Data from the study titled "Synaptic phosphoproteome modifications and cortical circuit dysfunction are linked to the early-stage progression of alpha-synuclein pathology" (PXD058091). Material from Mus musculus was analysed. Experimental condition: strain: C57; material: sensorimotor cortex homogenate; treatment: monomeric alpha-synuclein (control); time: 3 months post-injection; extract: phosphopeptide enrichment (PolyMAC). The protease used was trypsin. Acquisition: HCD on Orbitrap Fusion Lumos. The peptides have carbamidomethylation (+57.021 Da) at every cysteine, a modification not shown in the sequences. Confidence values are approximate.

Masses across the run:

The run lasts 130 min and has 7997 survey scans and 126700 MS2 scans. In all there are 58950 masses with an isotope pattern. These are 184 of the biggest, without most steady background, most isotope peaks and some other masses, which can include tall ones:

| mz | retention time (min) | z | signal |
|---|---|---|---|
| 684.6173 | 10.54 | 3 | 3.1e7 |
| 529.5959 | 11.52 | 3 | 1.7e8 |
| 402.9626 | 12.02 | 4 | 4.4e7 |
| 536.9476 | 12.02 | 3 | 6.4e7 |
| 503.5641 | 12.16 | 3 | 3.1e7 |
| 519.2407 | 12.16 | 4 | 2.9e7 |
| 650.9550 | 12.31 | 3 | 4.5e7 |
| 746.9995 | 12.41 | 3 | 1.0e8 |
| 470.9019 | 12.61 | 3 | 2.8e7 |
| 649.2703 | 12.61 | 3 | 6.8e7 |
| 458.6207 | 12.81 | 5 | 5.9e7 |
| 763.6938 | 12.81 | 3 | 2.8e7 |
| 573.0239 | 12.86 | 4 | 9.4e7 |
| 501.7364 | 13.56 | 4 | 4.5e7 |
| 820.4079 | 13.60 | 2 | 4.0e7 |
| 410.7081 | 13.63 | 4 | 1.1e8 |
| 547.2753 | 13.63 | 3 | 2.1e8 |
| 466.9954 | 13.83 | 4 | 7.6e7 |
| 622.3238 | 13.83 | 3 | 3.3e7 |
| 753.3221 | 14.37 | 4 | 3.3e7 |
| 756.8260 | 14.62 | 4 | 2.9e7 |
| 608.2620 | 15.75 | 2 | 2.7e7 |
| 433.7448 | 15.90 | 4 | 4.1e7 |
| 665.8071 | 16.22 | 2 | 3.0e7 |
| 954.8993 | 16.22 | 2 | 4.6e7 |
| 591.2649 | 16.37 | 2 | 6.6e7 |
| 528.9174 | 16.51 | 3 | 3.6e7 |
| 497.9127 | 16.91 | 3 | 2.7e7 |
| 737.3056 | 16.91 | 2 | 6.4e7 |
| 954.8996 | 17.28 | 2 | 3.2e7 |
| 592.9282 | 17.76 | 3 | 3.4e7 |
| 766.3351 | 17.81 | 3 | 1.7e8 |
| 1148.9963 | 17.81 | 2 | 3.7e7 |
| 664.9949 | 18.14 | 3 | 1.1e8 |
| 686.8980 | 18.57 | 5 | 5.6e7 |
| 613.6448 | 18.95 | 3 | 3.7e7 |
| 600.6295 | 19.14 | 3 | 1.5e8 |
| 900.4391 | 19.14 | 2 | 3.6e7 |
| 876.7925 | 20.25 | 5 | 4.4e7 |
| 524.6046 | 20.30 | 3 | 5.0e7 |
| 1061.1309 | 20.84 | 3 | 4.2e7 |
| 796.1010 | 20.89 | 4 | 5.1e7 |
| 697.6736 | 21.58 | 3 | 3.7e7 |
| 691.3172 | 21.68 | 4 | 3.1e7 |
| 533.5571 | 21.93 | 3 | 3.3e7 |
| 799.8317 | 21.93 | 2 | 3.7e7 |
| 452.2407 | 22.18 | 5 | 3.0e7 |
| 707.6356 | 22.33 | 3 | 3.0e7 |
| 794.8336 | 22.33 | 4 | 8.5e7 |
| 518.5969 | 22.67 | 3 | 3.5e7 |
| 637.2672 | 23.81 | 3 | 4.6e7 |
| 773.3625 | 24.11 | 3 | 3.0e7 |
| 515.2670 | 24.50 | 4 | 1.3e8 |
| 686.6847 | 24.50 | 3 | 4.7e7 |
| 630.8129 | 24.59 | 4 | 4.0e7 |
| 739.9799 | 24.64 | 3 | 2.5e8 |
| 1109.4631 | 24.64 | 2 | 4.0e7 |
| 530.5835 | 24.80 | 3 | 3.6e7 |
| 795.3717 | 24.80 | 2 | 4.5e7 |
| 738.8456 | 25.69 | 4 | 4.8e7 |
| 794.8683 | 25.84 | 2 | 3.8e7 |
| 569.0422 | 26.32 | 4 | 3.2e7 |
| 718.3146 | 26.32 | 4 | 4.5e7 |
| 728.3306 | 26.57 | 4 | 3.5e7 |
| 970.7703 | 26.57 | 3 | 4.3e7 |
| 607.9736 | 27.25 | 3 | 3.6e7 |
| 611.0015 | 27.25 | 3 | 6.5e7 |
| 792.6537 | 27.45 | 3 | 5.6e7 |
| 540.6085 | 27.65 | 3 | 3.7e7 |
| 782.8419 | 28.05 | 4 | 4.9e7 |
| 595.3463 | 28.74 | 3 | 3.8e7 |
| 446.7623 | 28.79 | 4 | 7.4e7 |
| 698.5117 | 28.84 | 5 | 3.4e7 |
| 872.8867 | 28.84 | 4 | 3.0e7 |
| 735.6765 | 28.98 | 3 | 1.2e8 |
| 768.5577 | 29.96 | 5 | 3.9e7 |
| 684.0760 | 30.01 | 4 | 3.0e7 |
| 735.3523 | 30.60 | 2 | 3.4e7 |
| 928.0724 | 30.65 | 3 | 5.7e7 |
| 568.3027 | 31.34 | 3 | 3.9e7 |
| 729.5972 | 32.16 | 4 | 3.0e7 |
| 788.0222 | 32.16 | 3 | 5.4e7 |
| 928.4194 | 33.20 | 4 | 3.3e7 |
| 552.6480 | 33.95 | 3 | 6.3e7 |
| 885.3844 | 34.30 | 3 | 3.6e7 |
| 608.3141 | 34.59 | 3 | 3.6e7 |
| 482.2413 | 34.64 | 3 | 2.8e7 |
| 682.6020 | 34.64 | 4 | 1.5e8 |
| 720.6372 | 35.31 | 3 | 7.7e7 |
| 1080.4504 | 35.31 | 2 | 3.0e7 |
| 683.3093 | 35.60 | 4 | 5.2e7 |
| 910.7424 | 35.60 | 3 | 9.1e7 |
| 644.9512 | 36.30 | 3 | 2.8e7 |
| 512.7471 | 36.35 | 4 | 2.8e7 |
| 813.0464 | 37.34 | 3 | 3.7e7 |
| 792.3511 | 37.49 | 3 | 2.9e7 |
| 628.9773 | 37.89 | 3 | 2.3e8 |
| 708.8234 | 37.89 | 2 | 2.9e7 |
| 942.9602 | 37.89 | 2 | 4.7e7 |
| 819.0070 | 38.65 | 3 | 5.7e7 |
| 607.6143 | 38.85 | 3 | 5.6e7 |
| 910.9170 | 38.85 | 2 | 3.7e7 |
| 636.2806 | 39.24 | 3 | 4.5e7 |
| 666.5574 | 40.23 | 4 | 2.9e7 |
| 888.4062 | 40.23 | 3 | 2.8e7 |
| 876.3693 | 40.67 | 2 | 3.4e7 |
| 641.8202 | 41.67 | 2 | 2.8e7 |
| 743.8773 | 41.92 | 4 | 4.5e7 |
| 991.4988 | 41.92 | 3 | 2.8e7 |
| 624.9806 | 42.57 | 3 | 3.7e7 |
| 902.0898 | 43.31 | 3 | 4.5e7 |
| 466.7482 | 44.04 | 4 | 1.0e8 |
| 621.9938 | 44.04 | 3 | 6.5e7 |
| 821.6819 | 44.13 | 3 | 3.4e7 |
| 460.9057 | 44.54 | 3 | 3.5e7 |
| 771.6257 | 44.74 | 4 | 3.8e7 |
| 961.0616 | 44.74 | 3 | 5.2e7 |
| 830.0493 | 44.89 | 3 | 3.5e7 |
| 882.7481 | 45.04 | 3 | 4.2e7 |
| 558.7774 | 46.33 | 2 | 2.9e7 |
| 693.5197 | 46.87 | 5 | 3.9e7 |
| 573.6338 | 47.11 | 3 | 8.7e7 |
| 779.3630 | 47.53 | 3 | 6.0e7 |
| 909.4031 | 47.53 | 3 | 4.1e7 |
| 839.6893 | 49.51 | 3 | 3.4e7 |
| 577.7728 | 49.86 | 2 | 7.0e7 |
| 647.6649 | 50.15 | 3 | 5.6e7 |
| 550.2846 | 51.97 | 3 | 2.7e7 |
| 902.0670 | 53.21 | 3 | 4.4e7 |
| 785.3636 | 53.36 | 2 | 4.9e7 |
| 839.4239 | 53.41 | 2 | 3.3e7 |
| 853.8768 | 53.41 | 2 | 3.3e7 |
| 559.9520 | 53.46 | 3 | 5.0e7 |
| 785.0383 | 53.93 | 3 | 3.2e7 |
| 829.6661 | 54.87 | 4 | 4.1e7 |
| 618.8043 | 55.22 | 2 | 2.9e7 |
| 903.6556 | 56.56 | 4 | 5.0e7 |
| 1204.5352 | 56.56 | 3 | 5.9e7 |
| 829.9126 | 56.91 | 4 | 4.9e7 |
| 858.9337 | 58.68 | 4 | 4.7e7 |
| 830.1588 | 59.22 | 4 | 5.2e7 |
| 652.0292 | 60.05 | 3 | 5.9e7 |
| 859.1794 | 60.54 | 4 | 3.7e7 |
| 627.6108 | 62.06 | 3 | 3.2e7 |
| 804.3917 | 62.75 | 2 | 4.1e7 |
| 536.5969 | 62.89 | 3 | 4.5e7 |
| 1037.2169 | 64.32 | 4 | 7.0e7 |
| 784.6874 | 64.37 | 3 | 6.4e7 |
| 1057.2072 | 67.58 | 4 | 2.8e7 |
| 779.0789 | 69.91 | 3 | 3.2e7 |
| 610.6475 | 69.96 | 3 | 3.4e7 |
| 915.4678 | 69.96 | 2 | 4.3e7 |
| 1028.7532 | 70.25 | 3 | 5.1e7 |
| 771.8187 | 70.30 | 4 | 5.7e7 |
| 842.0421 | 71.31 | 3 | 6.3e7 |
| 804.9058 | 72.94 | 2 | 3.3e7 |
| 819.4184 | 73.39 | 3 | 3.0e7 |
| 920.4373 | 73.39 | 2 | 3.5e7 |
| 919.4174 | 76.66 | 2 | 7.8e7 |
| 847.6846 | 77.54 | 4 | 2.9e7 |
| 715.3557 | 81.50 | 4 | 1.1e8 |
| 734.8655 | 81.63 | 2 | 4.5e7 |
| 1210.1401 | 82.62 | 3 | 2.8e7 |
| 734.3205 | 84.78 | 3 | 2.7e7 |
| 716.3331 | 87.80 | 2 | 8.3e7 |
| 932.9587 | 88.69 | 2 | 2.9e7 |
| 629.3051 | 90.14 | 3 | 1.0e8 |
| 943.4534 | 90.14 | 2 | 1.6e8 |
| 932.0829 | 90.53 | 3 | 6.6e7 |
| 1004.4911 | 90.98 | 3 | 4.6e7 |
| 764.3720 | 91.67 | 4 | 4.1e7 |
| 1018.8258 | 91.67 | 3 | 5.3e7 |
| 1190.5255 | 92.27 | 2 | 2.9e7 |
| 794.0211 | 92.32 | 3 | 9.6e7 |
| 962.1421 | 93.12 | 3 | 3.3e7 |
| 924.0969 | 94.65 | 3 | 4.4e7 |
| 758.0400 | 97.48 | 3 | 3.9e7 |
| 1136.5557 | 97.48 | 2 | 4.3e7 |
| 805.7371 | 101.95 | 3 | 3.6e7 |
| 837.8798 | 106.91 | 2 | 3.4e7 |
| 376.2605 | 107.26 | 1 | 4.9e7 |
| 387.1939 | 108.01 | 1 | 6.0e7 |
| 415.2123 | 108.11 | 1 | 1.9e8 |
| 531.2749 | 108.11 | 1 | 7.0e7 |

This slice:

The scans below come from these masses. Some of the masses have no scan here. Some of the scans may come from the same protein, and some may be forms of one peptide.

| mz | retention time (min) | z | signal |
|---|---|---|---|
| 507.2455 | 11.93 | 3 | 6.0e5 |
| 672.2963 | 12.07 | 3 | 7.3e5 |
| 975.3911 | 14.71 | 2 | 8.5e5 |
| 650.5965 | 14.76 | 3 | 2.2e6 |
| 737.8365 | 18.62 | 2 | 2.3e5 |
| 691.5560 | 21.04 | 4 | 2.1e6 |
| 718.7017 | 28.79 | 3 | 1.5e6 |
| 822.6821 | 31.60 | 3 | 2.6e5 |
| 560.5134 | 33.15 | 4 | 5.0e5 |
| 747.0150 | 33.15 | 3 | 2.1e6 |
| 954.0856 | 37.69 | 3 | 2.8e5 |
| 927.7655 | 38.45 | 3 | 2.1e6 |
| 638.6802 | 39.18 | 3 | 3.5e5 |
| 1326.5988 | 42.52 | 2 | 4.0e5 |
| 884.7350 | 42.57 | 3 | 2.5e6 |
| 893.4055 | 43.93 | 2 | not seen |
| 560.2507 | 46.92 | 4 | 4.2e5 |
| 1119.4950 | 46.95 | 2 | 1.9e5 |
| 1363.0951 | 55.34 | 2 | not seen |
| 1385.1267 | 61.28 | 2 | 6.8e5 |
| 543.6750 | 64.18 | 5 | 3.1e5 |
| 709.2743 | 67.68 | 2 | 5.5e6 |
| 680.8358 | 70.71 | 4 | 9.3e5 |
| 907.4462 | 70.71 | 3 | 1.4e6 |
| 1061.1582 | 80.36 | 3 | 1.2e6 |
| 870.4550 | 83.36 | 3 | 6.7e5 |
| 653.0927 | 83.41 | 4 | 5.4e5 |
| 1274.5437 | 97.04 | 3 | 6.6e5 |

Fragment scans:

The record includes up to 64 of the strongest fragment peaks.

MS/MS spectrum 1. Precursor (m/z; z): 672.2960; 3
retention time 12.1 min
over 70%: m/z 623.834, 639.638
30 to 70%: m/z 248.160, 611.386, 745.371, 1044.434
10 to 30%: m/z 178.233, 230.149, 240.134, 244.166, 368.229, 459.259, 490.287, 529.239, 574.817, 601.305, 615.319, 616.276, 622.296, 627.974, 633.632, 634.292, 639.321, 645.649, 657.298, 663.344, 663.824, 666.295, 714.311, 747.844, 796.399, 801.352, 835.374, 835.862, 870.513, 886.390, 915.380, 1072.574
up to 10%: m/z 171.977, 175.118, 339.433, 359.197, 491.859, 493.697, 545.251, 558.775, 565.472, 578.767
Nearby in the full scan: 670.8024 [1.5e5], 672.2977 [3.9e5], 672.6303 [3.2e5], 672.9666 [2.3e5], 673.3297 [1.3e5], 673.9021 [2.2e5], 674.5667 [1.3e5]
Identified fragments:
248.160 y2 +TK
490.287 y4 +LE
529.239 b4
616.276 b5 +S
801.352 b7 +GQ
915.380 b8 +N
1044.434 b9 +E
622.296 b11(2+) +KA
230.149 y2-18
359.197 y3-18
745.371 y7-98
558.775 y10-98(2+)
714.311 b13-98(2+)
835.374 b15-98(2+)
639.638 precursor-98(3+)
666.295 precursor-18(3+)
Peptide: RQEDSGQNEKAS[Phospho]DLETK
Conf.: 0.99
Could also be: none close
From: Coilin (Coil, Q5SU73)

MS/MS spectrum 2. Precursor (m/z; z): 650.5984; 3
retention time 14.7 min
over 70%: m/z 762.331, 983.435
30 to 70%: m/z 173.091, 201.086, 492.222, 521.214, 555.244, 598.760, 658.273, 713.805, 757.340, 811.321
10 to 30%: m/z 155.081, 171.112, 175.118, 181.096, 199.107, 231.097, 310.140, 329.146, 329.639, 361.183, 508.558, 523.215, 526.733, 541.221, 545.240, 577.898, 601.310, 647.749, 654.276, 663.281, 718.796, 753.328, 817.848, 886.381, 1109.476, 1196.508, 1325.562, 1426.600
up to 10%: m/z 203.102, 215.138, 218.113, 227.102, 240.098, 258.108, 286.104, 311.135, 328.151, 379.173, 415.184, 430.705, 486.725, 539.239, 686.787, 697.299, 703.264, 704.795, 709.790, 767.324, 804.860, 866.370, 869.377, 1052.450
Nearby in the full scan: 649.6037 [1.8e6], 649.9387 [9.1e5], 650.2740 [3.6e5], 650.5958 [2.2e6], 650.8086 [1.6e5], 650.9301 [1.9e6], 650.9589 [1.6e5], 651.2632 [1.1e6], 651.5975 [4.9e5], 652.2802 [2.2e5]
Identified fragments:
175.118 y1 +R
361.183 y3 +GE
181.096 y3(2+)
521.214 y4 +C
658.273 y5 +H
329.639 y5(2+)
757.340 y6 +V
379.173 y6(2+)
886.381 y7 +E
983.435 y8 +P
492.222 y8(2+)
647.749 y11(2+) +SGS[Phospho]
811.321 y14(2+) +PTE
201.086 b2 +AE
329.146 b3 +Q
1052.450 y9-98
526.733 y9-98(2+)
1109.476 y10-98
555.244 y10-98(2+)
1196.508 y11-98
598.760 y11-98(2+)
1325.562 y12-98
663.281 y12-98(2+)
703.264 y12-18(2+)
1426.600 y13-98
713.805 y13-98(2+)
762.331 y14-98(2+)
311.135 b3-18
173.091 a2
171.112 internal-PT-28
199.107 internal-PT
203.102 internal-TE-28
227.102 internal-PE
231.097 internal-TE
240.098 internal-EQ-18
258.108 internal-EQ
310.140 internal-PTE-18
328.151 internal-PTE
415.184 internal-PTES
Peptide: AEQPTESGS[Phospho]PEVHCGER
Conf.: 0.99
Could also be: none close
From: Tyrosine-protein kinase receptor TYRO3 (Tyro3, P55144)

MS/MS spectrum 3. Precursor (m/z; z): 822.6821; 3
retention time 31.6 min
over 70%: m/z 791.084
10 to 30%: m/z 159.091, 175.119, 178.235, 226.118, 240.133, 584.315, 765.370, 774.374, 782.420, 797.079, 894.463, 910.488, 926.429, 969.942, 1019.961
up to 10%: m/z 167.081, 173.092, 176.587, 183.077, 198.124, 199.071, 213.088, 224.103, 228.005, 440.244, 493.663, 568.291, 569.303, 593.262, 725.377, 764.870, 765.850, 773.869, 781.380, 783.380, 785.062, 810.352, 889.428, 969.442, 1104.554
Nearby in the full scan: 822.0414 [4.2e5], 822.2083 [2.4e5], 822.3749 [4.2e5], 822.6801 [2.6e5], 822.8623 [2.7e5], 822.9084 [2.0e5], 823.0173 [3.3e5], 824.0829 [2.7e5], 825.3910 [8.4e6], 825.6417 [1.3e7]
Identified fragments:
175.119 y1 +R
440.244 y3 +HQ
568.291 y4 +Q
782.420 y6 +TI
910.488 y7 +Q
569.303 y9(2+) +NI
159.091 Imm-W
Peptide: GSWTS[Phospho]CSSGSHDNIQTIQHQR
Conf.: 0.20
Could also be: GSWTSCSSGS[Phospho]HDNIQTIQHQR, probability 0.15; GSWT[Phospho]SCSSGSHDNIQTIQHQR, probability 0.15; GS[Phospho]WTSCSSGSHDNIQTIQHQR, probability 0.15
From: Rap guanine nucleotide exchange factor 2 (Rapgef2, Q8CHG7), if the peptide is right

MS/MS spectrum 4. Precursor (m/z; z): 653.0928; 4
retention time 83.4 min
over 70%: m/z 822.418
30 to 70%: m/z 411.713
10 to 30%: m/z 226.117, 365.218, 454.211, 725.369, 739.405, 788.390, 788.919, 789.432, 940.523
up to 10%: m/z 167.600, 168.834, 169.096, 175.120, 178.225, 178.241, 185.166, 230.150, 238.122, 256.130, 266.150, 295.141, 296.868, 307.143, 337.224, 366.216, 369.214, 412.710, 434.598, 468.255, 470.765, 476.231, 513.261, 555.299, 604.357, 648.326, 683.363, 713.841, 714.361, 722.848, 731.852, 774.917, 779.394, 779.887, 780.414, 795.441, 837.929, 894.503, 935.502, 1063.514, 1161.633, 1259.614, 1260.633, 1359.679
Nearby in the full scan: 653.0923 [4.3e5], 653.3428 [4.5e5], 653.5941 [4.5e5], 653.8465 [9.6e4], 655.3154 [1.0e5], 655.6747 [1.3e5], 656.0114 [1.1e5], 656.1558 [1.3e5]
Identified fragments:
307.143 y2 +CK
454.211 y3 +F
725.369 y6 +ASL
822.418 y7 +P
411.713 y7(2+)
935.502 y8 +I
468.255 y8(2+)
1063.514 b10
731.852 b14(2+)
788.390 b15(2+) +L
837.929 b16(2+) +V
683.363 b7-98
780.414 b8-98
722.848 b14-18(2+)
739.405 b15-98(2+)
779.394 b15-18(2+)
779.887 b15-17(2+)
169.096 internal-PA
226.117 internal-PQ
230.150 internal-TK
256.130 internal-PAS
369.214 internal-IPAS
Peptide: STKPSLS[Phospho]PGKPQSSLVIPASLFCK
Conf.: 0.65
Could also be: STKPS[Phospho]LSPGKPQSSLVIPASLFCK, probability 0.10; S[Phospho]TKPSLSPGKPQSSLVIPASLFCK, probability 0.05
From: Guanylate cyclase soluble subunit alpha-1 (Gucy1a1, Q9ERL9)

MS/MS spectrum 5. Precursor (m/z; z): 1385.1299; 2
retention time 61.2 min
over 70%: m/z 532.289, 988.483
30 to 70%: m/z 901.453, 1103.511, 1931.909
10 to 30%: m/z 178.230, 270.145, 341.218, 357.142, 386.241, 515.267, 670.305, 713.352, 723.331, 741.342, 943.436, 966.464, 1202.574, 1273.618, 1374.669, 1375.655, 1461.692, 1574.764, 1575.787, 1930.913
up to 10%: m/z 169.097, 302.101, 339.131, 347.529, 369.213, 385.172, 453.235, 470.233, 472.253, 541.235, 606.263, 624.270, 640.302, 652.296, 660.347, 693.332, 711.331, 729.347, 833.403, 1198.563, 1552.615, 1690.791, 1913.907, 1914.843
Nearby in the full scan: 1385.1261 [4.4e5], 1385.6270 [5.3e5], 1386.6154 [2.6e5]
Identified fragments:
532.289 y4
660.347 y5 +Q
901.453 y8 +PGS
988.483 y9 +S
1103.511 y10 +D
1202.574 y11 +V
1273.618 y12 +A
1374.669 y13 +T
1461.692 y14 +S
1930.913 y19
270.145 b3-98
369.213 b4-98
670.305 b7-98
741.342 b8-98
169.097 internal-AP
302.101 internal-EGD
357.142 internal-PGSD
1931.909 y19 M+1
Peptide: TVS[Phospho]VEGDAPGSDLSTAVDSPGSQPPYR
Conf.: 0.60
Could also be: T[Phospho]VSVEGDAPGSDLSTAVDSPGSQPPYR, probability 0.25
From: a variant or close relative of IQ motif and SEC7 domain-containing protein 2 (Iqsec2, Q5DU25)

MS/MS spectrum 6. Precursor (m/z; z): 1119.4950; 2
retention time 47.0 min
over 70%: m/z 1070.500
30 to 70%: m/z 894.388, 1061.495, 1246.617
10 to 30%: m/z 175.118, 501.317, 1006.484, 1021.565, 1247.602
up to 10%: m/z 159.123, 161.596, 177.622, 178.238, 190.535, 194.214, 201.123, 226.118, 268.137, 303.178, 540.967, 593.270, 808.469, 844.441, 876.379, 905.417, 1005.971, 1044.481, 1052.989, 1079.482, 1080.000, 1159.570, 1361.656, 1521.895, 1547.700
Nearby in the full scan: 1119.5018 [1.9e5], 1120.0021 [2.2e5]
Identified fragments:
175.118 y1 +R
303.178 y2 +Q
501.317 y4 +VV
844.441 y7 +NND
1159.570 y10 +PAF
1246.617 y11 +S
1361.656 y12 +D
1547.700 y13 +W
1005.971 y17-98(2+)
593.270 b5-98
894.388 b7-98
1070.500 precursor-98(2+)
Peptide: ETRHS[Phospho]WDSPAFNNDVVQR
Conf.: 0.70
Could also be: ET[Phospho]RHSWDSPAFNNDVVQR, probability 0.30
From: IQ motif and SEC7 domain-containing protein 2 (Iqsec2, Q5DU25)

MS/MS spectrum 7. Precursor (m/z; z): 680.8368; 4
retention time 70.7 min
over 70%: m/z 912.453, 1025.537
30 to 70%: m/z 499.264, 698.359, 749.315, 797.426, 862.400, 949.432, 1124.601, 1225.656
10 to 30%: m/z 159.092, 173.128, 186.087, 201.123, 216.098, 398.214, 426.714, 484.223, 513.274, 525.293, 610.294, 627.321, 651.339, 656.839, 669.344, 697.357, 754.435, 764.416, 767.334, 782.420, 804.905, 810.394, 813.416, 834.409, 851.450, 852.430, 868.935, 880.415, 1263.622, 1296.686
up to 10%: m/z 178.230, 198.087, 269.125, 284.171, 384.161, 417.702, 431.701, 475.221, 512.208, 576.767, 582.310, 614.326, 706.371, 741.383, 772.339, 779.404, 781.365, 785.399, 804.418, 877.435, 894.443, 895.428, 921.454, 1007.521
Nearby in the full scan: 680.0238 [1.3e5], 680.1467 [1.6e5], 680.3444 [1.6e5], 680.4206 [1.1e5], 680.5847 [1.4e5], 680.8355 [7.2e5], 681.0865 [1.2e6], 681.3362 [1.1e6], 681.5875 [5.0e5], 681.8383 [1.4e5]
Identified fragments:
284.171 y2 +HK
398.214 y4 +GG
499.264 y5 +T
627.321 y6 +Q
698.359 y7 +A
797.426 y8 +V
912.453 y9 +D
1025.537 y10 +L
513.274 y10(2+)
1124.601 y11 +V
1225.656 y12 +T
1296.686 y13 +A
741.383 y15(2+) +AN
813.416 y17(2+) +GS
877.435 y18(2+) +Q
767.334 b6
384.161 b6(2+)
880.415 b7 +L
484.223 b8(2+) +S
576.767 b10(2+) +QG
610.294 y6-17
779.404 y8-18
894.443 y9-18
895.428 y9-17
1007.521 y10-18
697.357 y14-17(2+)
804.418 y17-18(2+)
804.905 y17-17(2+)
868.935 y18-17(2+)
525.293 b4-98
582.310 b5-98
669.344 b6-98
749.315 b6-18
782.420 b7-98
862.400 b7-18
431.701 b7-18(2+)
949.432 b8-18
475.221 b8-18(2+)
173.128 internal-SL-28
186.087 internal-QG
198.087 internal-SQ-18
201.123 internal-SL
216.098 internal-SQ
159.092 Imm-W
Peptide: WRS[Phospho]LGSLSQGSANATVLDVAQTGGHK
Conf.: 0.95
Could also be: none close
From: Rap guanine nucleotide exchange factor 2 (Rapgef2, Q8CHG7)

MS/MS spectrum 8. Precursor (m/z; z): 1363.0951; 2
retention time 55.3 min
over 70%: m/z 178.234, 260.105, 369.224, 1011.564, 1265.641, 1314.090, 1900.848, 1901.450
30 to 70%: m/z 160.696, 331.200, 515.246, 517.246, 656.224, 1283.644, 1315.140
Identified fragments:
331.200 y3 +PSK
260.105 b2 +MQ
517.246 b4 +KE
515.246 y5-98
1314.090 precursor-98(2+)
Peptide: MQKEFGEDLVEQNSSYVQDS[Phospho]PSK
Conf.: 0.55
Could also be: none close
From: mRNA cap guanine-N(7) methyltransferase (Rnmt, Q9D0L8), if the peptide is right

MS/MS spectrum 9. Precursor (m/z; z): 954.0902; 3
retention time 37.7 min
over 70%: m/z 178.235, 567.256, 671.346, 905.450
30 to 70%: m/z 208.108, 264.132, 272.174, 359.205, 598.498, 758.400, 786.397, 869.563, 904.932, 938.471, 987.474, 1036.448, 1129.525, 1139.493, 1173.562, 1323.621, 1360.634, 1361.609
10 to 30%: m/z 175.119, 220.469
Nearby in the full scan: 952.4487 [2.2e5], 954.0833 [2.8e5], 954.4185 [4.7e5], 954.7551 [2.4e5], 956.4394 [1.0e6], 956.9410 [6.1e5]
Identified fragments:
175.119 y1 +R
272.174 y2 +P
359.205 y3 +S
671.346 y6 +PQS
1036.448 y9 +PTS[Phospho]
567.256 y10(2+) +P
786.397 b7
987.474 b9 +SN
1360.634 b13
938.471 y9-98
758.400 a7
Peptide: KQAEDTISNASSQLSS[Phospho]PPTS[Phospho]PQSSPR
Conf.: 0.45
Could also be: KQAEDTISNASSQLS[Phospho]SPPTS[Phospho]PQSSPR, probability 0.35; KQAEDTISNASSQLSS[Phospho]PPT[Phospho]SPQSSPR, probability 0.05
From: Rap guanine nucleotide exchange factor 2 (Rapgef2, Q8CHG7)

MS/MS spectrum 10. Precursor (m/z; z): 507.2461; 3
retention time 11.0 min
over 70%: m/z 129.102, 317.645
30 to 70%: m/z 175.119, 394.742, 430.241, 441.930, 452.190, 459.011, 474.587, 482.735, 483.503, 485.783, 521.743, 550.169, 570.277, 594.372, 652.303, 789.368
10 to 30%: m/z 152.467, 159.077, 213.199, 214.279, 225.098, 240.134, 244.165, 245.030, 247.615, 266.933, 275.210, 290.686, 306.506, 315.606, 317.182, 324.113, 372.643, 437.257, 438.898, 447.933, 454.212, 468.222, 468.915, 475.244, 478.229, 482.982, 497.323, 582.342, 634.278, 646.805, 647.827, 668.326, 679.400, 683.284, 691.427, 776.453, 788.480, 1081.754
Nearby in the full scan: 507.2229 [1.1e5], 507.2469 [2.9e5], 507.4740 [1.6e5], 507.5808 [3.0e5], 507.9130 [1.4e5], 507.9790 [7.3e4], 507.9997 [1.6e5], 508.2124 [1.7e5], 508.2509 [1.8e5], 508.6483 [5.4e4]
Identified fragments:
175.119 y1 +R
582.342 y5
679.400 y6 +P
776.453 y7 +P
437.257 y8(2+) +P
485.783 y9(2+) +P
225.098 b2 +HS
550.169 b5 +S[Phospho]SA
324.113 b6(2+) +P
372.643 b7(2+) +P
452.190 b5-98
474.587 precursor-98(3+)
Peptide: HSS[Phospho]SAPPPPPPGRR
Conf.: 0.55
Could also be: HSSS[Phospho]APPPPPPGRR, probability 0.25; HS[Phospho]SSAPPPPPPGRR, probability 0.15
From: WAS/WASL-interacting protein family member 2 (Wipf2, Q6PEV3)

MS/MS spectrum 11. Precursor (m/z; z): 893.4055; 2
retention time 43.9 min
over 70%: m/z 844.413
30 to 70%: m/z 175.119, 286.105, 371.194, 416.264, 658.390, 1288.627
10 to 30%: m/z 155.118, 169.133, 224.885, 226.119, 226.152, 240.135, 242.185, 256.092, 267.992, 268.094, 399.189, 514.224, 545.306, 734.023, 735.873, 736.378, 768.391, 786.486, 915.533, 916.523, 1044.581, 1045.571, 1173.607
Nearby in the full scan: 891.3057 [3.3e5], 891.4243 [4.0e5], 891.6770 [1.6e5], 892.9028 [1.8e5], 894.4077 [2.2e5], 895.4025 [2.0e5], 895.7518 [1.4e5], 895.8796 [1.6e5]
Identified fragments:
175.119 y1 +R
416.264 y3 +LQ
545.306 y4 +E
658.390 y5 +L
786.486 y6 +K
915.533 y7 +E
1044.581 y8 +E
1173.607 y9 +E
1288.627 y10 +D
735.873 y12-98(2+)
286.105 b3-98
399.189 b4-98
514.224 b5-98
242.185 internal-KL
371.194 internal-ELQ
736.378 y12-98(2+) M+1
Peptide: SES[Phospho]LDEEEKLELQR with an M+1 precursor
Conf.: 0.95
Could also be: S[Phospho]ESLDEEEKLELQR with an M+1 precursor, probability 0.05
From: cAMP-regulated phosphoprotein 21 (Arpp21, Q9DCB4)

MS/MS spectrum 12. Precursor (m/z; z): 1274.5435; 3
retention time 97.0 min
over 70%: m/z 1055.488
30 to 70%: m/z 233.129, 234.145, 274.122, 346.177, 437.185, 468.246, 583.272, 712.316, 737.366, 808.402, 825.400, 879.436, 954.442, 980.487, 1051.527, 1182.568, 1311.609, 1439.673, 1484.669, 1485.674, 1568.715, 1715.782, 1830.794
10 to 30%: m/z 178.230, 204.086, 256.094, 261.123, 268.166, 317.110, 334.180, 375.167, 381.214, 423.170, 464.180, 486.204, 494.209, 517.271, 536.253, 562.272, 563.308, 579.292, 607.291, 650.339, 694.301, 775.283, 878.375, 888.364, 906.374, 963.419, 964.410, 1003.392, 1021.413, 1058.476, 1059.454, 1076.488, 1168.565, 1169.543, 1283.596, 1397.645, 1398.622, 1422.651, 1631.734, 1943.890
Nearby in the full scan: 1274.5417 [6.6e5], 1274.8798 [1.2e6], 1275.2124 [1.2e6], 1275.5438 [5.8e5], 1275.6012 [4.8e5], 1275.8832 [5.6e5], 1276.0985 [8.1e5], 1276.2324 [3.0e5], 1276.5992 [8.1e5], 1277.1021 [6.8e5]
Identified fragments:
234.145 y2 +SK
381.214 y3 +F
468.246 y4 +S
583.272 y5 +D
712.316 y6 +E
825.400 y7 +L
954.442 y8 +E
1055.488 y9 +T
1168.565 y10 +I
1283.596 y11 +D
1397.645 y12 +N
1484.669 y13 +S
1631.734 y14 +F
268.166 b3 +GLP
906.374 b10
1076.488 b12 +GI
694.301 y6-18
888.364 b10-18
1058.476 b12-18
317.110 internal-SND
375.167 internal-PYGG
464.180 internal-FSND
1485.674 y13 M+1
Peptide: GLPYGGSCGGGIDGGGSSVTTS[Phospho]GEFSNDITELEDSFSK
Conf.: 0.25
Could also be: GLPYGGSCGGGIDGGGSSVTT[Phospho]SGEFSNDITELEDSFSK, probability 0.15; GLPYGGSCGGGIDGGGSS[Phospho]VTTSGEFSNDITELEDSFSK, probability 0.15; GLPYGGSCGGGIDGGGS[Phospho]SVTTSGEFSNDITELEDSFSK, probability 0.15
From: IQ motif and SEC7 domain-containing protein 2 (Iqsec2, Q5DU25), if the peptide is right

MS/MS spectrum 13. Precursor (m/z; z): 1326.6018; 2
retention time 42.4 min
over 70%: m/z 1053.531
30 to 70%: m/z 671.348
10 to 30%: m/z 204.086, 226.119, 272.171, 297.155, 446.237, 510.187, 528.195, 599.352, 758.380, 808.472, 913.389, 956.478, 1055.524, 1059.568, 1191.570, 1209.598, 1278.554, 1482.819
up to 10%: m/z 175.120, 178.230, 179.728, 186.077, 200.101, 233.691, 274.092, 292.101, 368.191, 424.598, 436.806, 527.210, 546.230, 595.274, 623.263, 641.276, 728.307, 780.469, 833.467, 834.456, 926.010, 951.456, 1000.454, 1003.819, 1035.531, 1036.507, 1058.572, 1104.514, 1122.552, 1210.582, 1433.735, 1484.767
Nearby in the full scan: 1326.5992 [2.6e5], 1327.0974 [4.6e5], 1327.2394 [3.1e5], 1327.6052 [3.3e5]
Identified fragments:
175.120 y1 +R
272.171 y2 +P
446.237 y4 +SS
671.348 y6 +PQ
758.380 y7 +S
956.478 y9 +PT
1053.531 y10 +P
200.101 b2 +QA
1035.531 y10-18
1036.507 y10-17
1122.552 y11-98
1209.598 y12-98
527.210 b5-18
528.195 b5-17
641.276 b6-17
728.307 b7-17
913.389 b9-17
226.119 internal-PQ
Peptide: QAEDTISNASSQLSS[Phospho]PPTSPQSSPR
Conf.: 0.85
Could also be: none close
From: Rap guanine nucleotide exchange factor 2 (Rapgef2, Q8CHG7)

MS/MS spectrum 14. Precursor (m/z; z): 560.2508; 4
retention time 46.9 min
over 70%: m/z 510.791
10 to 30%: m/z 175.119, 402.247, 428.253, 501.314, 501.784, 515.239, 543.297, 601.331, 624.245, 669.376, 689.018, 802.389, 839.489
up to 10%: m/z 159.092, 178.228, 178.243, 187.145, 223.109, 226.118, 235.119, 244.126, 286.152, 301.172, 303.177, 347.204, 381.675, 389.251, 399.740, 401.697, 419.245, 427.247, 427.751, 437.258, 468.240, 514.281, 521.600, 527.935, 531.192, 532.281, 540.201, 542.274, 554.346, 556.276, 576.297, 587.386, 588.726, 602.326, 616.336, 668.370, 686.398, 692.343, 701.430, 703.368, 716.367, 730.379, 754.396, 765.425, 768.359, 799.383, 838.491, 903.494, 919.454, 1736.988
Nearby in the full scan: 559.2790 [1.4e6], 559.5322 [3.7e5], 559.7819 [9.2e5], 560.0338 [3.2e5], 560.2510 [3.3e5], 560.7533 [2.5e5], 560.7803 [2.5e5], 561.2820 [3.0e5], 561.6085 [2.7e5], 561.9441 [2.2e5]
Identified fragments:
175.119 y1 +R
303.177 y2 +Q
402.247 y3 +V
501.314 y4 +V
616.336 y5 +D
730.379 y6 +N
540.201 b8(2+)
588.726 b9(2+) +P
624.245 b10(2+) +A
286.152 y2-17
531.192 b8-18(2+)
159.092 Imm-W
Peptide: ETRHSWDS[Phospho]PAFNNDVVQR
Conf.: 0.60
Could also be: ETRHS[Phospho]WDSPAFNNDVVQR, probability 0.25; ET[Phospho]RHSWDSPAFNNDVVQR, probability 0.10
From: IQ motif and SEC7 domain-containing protein 2 (Iqsec2, Q5DU25)

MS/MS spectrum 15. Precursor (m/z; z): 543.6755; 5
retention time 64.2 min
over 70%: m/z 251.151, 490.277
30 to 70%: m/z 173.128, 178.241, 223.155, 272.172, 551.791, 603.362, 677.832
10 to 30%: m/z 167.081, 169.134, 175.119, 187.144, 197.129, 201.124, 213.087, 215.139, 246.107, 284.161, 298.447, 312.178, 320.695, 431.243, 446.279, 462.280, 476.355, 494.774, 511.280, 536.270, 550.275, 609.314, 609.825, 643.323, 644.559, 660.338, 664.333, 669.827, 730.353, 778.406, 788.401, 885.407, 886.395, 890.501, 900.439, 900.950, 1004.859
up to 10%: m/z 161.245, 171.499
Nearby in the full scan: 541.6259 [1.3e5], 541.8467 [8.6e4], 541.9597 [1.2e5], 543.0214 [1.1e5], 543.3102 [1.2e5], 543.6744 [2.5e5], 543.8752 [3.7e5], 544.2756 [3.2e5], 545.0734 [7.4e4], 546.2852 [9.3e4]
Identified fragments:
175.119 y1 +R
312.178 y2 +H
536.270 y4 +SH
664.333 y5 +Q
890.501 y7 +LL
551.791 y9(2+) +PD
251.151 b2 +HI
490.277 b5 +PAA
603.362 b6 +L
643.323 y11-98(2+)
730.353 y13-98(2+)
223.155 a2
462.280 a5
169.134 internal-PV-28
173.128 internal-LS-28
187.144 internal-TL-28
197.129 internal-PV
201.124 internal-LS
213.087 internal-PD
215.139 internal-TL
246.107 internal-SGT
284.161 internal-PVS
Peptide: HIPAALPVSGTLSSS[Phospho]NPDLLQSHHR
Conf.: 0.60
Could also be: HIPAALPVSGTLS[Phospho]SSNPDLLQSHHR, probability 0.20; HIPAALPVSGTLSS[Phospho]SNPDLLQSHHR, probability 0.15
From: Rap guanine nucleotide exchange factor 2 (Rapgef2, Q8CHG7)

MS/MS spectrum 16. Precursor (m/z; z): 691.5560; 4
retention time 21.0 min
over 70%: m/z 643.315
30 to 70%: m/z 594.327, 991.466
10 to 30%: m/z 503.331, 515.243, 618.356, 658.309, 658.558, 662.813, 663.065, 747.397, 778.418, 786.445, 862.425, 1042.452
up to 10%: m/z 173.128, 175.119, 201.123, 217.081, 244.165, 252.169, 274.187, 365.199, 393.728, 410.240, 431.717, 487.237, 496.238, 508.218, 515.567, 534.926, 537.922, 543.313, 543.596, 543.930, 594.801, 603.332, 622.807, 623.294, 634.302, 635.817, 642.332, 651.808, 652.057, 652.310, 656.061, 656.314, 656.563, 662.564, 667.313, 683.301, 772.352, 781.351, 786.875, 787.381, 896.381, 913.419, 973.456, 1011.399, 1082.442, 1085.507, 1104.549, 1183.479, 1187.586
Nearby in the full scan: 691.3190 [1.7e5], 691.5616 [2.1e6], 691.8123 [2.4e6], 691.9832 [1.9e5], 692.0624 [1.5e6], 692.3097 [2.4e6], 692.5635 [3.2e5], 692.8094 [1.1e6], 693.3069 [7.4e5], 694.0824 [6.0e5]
Identified fragments:
175.119 y1 +R
618.356 y5
786.445 y7 +PA
393.728 y7(2+)
896.381 y16(2+)
787.381 b9
515.243 b13(2+)
656.314 y12-98(2+)
Peptide: GASRSSSPGAGGGHSTSTS[Phospho]TS[Phospho]PATTLQR
Conf.: 0.10
Could also be: GASRSSSPGAGGGHSTS[Phospho]TSTS[Phospho]PATTLQR, probability 0.10; GASRSSSPGAGGGHSTSTST[Phospho]S[Phospho]PATTLQR, probability 0.05; GASRSSSPGAGGGHSTST[Phospho]STS[Phospho]PATTLQR, probability 0.05
From: IQ motif and SEC7 domain-containing protein 2 (Iqsec2, Q5DU25), if the peptide is right

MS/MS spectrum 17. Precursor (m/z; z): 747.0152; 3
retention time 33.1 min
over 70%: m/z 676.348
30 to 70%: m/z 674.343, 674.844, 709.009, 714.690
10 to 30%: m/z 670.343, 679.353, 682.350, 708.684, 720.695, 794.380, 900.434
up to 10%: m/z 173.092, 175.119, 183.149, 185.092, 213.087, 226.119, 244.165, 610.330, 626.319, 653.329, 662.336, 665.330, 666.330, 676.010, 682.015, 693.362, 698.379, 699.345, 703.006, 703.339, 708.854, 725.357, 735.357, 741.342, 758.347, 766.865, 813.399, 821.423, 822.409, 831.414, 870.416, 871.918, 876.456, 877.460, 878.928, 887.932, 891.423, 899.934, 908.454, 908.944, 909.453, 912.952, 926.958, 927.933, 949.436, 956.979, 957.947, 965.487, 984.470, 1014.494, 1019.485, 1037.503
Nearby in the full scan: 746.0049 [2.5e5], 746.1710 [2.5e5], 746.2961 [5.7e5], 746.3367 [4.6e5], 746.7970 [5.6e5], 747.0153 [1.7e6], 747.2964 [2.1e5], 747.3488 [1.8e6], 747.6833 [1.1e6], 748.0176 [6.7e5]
Identified fragments:
175.119 y1 +R
693.362 y5
821.423 y6 +Q
908.454 y7 +S
1037.503 y8 +E
674.343 y11(2+) +PGR
213.087 b2 +DP
610.330 b6
725.357 b7 +D
676.348 y5-17
1019.485 y8-18
665.330 y11-18(2+)
708.854 y12-98(2+)
794.380 b8-98
891.423 b9-98
870.416 b16-98(2+)
185.092 a2
741.342 precursor-17(3+)
Peptide: DPLGARDS[Phospho]PGRESQYQNLR
Conf.: 0.99
Could also be: none close
From: IQ motif and SEC7 domain-containing protein 2 (Iqsec2, Q5DU25)

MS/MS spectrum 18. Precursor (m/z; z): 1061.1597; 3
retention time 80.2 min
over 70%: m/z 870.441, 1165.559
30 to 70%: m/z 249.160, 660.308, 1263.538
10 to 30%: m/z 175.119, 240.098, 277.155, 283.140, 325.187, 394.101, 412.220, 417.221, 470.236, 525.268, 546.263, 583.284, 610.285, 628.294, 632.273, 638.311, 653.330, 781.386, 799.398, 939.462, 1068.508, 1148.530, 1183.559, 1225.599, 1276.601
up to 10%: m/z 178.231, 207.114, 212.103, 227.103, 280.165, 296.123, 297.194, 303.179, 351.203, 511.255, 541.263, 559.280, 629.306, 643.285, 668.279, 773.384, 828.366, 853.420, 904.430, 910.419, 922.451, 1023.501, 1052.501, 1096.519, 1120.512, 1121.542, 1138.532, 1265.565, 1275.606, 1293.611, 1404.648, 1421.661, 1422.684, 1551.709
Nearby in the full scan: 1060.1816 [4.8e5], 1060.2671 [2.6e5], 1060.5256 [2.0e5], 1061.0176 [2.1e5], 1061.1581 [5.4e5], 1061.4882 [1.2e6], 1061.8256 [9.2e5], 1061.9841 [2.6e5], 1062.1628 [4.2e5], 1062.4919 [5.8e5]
Identified fragments:
175.119 y1 +R
303.179 y2 +Q
417.221 y3 +N
546.263 y4 +E
660.308 y5 +N
773.384 y6 +L
870.441 y7 +P
1263.538 y10 +PES[Phospho]
632.273 y10(2+)
277.155 b2 +YI
511.255 b4 +FS
643.285 y5-17
853.420 y7-17
939.462 y8-98
470.236 y8-98(2+)
1068.508 y9-98
1165.559 y10-98
583.284 y10-98(2+)
1293.611 y11-98
249.160 a2
212.103 internal-PGG
227.103 internal-PE
283.140 internal-PGQ
325.187 internal-PLN
394.101 internal-PES[Phospho]
412.220 internal-PGGLS
525.268 internal-PGQLE
541.263 internal-PGGLSE
653.330 internal-PGQLEQ
Peptide: YIFSPGGLSESPGQLEQQPES[Phospho]PLNENQR
Conf.: 0.99
Could also be: none close
From: Tyrosine-protein kinase receptor TYRO3 (Tyro3, P55144)

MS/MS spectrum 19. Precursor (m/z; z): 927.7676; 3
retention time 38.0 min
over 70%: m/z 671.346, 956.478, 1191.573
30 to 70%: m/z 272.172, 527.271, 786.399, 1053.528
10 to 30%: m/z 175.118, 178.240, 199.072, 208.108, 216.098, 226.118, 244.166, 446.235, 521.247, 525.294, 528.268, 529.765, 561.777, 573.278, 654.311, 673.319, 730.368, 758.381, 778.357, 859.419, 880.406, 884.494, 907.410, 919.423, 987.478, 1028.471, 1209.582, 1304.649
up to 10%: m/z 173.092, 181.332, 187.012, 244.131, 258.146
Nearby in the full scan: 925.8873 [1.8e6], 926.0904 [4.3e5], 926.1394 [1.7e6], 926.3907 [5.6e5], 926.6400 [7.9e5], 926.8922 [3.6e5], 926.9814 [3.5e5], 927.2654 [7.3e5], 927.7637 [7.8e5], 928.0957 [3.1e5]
Identified fragments:
175.118 y1 +R
272.172 y2 +P
446.235 y4 +SS
671.346 y6 +PQ
758.381 y7 +S
859.419 y8 +T
956.478 y9 +P
1053.528 y10 +P
527.271 y10(2+)
673.319 b6
786.399 b7 +I
987.478 b9 +SN
529.765 b10(2+) +A
573.278 b11(2+) +S
654.311 y6-17
561.777 y11-98(2+)
1209.582 y12-98
521.247 b10-17(2+)
216.098 internal-SQ
226.118 internal-PQ
Peptide: KQAEDTISNASSQLSS[Phospho]PPTSPQSSPR with an M+1 precursor
Conf.: 0.85
Could also be: KQAEDTISNASSQLS[Phospho]SPPTSPQSSPR with an M+1 precursor, probability 0.15
From: Rap guanine nucleotide exchange factor 2 (Rapgef2, Q8CHG7)

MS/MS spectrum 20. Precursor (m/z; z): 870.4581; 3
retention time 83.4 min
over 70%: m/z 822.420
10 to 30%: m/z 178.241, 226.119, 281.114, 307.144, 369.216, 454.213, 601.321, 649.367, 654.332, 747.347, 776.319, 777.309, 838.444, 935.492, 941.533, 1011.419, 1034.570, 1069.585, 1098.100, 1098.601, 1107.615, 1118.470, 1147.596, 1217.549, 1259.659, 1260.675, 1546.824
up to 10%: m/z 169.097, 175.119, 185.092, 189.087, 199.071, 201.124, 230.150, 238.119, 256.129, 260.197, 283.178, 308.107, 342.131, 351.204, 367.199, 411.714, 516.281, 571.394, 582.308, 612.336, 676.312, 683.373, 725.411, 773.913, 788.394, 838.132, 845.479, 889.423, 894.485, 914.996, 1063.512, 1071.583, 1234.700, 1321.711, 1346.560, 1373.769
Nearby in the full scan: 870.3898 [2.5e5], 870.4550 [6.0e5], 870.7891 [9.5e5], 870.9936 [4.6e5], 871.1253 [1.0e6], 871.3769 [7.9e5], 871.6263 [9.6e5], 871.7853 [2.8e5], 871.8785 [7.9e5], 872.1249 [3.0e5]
Identified fragments:
307.144 y2 +CK
454.213 y3 +F
654.332 y5 +SL
822.420 y7 +PA
411.714 y7(2+)
935.492 y8 +I
1034.570 y9 +V
1234.700 y11 +SL
1321.711 y12 +S
1546.824 y14 +PQ
773.913 y14(2+)
914.996 y17(2+) +PGK
189.087 b2 +ST
1063.512 b10
788.394 b15(2+)
894.485 b17(2+) +VI
1098.100 y21-98(2+)
683.373 b7-98
845.479 b17-98(2+)
1069.585 b21-18(2+)
238.119 internal-PAS-18
256.129 internal-PAS
283.178 internal-PGK
369.216 internal-IPAS
516.281 internal-PASLF
612.336 internal-PQSSLV
676.312 internal-PASLFC
1098.601 y21-98(2+) M+1
Peptide: STKPSLS[Phospho]PGKPQSSLVIPASLFCK
Conf.: 0.55
Could also be: STKPS[Phospho]LSPGKPQSSLVIPASLFCK, probability 0.40
From: Guanylate cyclase soluble subunit alpha-1 (Gucy1a1, Q9ERL9)

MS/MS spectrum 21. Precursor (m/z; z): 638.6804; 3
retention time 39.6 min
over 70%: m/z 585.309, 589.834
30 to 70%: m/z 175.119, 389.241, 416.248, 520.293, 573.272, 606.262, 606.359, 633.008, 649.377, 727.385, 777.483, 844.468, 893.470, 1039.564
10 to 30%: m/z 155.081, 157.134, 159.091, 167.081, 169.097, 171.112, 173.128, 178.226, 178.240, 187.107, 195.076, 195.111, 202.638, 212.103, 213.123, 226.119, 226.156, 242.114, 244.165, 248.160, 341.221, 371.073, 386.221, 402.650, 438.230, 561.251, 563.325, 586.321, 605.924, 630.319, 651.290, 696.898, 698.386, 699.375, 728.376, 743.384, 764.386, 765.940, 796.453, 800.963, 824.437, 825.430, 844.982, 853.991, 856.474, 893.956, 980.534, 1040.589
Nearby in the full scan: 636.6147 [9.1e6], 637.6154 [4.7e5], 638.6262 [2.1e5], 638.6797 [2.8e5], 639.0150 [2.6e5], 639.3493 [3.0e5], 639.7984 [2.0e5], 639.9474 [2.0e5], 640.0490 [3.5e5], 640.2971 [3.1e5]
Identified fragments:
248.160 y2 +TK
416.248 y4 +PA
1039.564 y10
520.293 y10(2+)
893.470 y16(2+)
226.156 b2 +KP
438.230 b7(2+)
699.375 b12(2+)
844.468 y16-98(2+)
777.483 b7-98
389.241 b7-98(2+)
825.430 b15-17(2+)
633.008 precursor-17(3+)
Peptide: KPNVIRS[Phospho]PPSLQTPATK
Conf.: 0.85
Could also be: none close
From: Metastasis-associated protein MTA3 (Mta3, Q924K8)

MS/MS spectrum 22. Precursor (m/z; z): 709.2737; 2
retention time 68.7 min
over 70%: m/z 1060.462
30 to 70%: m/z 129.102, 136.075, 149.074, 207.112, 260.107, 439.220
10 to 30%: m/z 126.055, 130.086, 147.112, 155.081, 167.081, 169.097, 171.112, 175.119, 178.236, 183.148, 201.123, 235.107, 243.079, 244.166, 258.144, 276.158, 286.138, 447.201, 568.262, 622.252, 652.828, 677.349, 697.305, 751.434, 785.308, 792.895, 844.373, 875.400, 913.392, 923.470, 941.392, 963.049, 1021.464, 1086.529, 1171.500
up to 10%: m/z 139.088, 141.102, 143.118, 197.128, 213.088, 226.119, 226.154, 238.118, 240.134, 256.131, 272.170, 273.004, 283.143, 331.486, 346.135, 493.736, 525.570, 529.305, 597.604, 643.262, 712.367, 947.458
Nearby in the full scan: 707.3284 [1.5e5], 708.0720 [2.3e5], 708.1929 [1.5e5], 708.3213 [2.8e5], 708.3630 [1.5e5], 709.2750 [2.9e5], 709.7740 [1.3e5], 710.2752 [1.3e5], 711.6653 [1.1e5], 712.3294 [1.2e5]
Identified fragments:
147.112 y1 +K
276.158 y2 +E
439.220 y3 +Y
568.262 y4 +E
697.305 y5 +E
844.373 y6 +F
260.107 b2 +MQ
129.102 y1-18
130.086 y1-17
258.144 y2-18
913.392 y7-98
1060.462 y8-98
243.079 b2-17
136.075 Imm-Y
Peptide: MQFS[Phospho]FEEYEK
Conf.: 0.99
Could also be: none close
From: IQ motif and SEC7 domain-containing protein 2 (Iqsec2, Q5DU25)

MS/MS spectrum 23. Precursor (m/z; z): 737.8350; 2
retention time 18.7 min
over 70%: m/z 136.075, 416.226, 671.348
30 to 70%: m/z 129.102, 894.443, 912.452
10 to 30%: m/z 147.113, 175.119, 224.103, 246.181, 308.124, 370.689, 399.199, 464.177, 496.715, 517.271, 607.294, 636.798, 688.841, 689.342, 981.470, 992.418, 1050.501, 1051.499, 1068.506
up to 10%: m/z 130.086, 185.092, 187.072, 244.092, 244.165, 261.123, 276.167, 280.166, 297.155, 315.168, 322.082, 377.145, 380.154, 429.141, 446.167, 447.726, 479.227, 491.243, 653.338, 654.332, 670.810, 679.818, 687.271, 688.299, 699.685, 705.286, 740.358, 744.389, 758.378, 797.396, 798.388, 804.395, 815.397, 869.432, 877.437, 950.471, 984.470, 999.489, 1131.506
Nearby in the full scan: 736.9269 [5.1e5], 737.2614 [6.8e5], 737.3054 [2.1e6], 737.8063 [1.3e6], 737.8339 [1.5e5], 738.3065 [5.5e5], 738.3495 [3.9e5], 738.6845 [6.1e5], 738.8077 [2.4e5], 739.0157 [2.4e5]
Identified fragments:
147.113 y1 +K
246.181 y2 +V
744.389 y7
185.092 b2 +SP
129.102 y1-18
130.086 y1-17
315.168 y6-18(2+)
950.471 y9-98
280.166 b3-18
1131.506 b11-98
688.841 precursor-98(2+)
689.342 precursor-98(2+) M+1
Peptide: SPLEHS[Phospho]PSQADVK
Conf.: 0.45
Could also be: S[Phospho]PLEHSPSQADVK, probability 0.40
From: Voltage-gated delayed rectifier potassium channel KCNH5 (Kcnh5, Q920E3)

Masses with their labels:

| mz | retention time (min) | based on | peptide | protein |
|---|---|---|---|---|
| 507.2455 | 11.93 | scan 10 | HSS[Phospho]SAPPPPPPGRR (site uncertain) | Wipf2 |
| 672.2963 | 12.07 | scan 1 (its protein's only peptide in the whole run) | RQEDSGQNEKAS[Phospho]DLETK | Coil (rests on one peptide) |
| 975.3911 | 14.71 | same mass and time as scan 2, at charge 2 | AEQPTESGS[Phospho]PEVHCGER | Tyro3 |
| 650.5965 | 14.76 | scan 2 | AEQPTESGS[Phospho]PEVHCGER | Tyro3 |
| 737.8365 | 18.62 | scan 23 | SPLEHS[Phospho]PSQADVK (site uncertain) | Kcnh5 |
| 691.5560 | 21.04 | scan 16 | GASRSSSPGAGGGHSTSTS[Phospho]TS[Phospho]PATTLQR (only a guess) | Iqsec2, if the peptide is right |
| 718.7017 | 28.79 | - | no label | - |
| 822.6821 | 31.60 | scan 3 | GSWTS[Phospho]CSSGSHDNIQTIQHQR (only a guess) | Rapgef2, if the peptide is right |
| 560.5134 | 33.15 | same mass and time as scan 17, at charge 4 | DPLGARDS[Phospho]PGRESQYQNLR | Iqsec2 |
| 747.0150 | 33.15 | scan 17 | DPLGARDS[Phospho]PGRESQYQNLR | Iqsec2 |
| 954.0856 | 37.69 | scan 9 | KQAEDTISNASSQLSS[Phospho]PPTS[Phospho]PQSSPR (site uncertain) | Rapgef2 |
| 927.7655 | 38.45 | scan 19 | KQAEDTISNASSQLSS[Phospho]PPTSPQSSPR with an M+1 precursor (site uncertain) | Rapgef2 |
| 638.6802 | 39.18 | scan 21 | KPNVIRS[Phospho]PPSLQTPATK | Mta3 |
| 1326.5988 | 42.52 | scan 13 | QAEDTISNASSQLSS[Phospho]PPTSPQSSPR | Rapgef2 |
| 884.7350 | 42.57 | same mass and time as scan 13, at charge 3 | QAEDTISNASSQLSS[Phospho]PPTSPQSSPR | Rapgef2 |
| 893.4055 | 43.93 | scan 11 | SES[Phospho]LDEEEKLELQR with an M+1 precursor (site uncertain) | Arpp21 |
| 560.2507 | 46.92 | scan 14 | ETRHSWDS[Phospho]PAFNNDVVQR (site uncertain) | Iqsec2 |
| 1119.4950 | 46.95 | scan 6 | ETRHS[Phospho]WDSPAFNNDVVQR (site uncertain) | Iqsec2 |
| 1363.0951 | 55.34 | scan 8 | MQKEFGEDLVEQNSSYVQDS[Phospho]PSK (uncertain) | Rnmt, if the peptide is right |
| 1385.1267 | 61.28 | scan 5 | TVS[Phospho]VEGDAPGSDLSTAVDSPGSQPPYR (site uncertain) | a variant or close relative of Iqsec2 |
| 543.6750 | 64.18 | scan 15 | HIPAALPVSGTLSSS[Phospho]NPDLLQSHHR (site uncertain) | Rapgef2 |
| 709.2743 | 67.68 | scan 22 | MQFS[Phospho]FEEYEK | Iqsec2 |
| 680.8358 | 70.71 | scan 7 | WRS[Phospho]LGSLSQGSANATVLDVAQTGGHK | Rapgef2 |
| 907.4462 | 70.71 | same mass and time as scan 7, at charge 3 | WRS[Phospho]LGSLSQGSANATVLDVAQTGGHK | Rapgef2 |
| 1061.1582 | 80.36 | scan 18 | YIFSPGGLSESPGQLEQQPES[Phospho]PLNENQR | Tyro3 |
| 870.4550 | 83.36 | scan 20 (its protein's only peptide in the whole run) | STKPSLS[Phospho]PGKPQSSLVIPASLFCK (site uncertain) | Gucy1a1 (rests on one peptide) |
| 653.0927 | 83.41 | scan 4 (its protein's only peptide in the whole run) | STKPSLS[Phospho]PGKPQSSLVIPASLFCK (site uncertain) | Gucy1a1 (rests on one peptide) |
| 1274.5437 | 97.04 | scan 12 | GLPYGGSCGGGIDGGGSSVTTS[Phospho]GEFSNDITELEDSFSK (only a guess) | Iqsec2, if the peptide is right |

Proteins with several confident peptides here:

- Scans 2 and 18: 2 peptides of Tyrosine-protein kinase receptor TYRO3 (Tyro3, P55144). These scans cover residues 800-816 and 839-866 of its 880 residues.
- Scans 5, 6, 14, 17 and 22: 4 peptides of IQ motif and SEC7 domain-containing protein 2 (Iqsec2, Q5DU25) or of its close relatives. Scans 12 and 16 may belong here too.
- Scans 7, 9, 13, 15 and 19: 4 peptides of Rap guanine nucleotide exchange factor 2 (Rapgef2, Q8CHG7). These scans cover residues 571-595, 928-953 and 1100-1125 of its 1496 residues. Scan 3 may belong here too.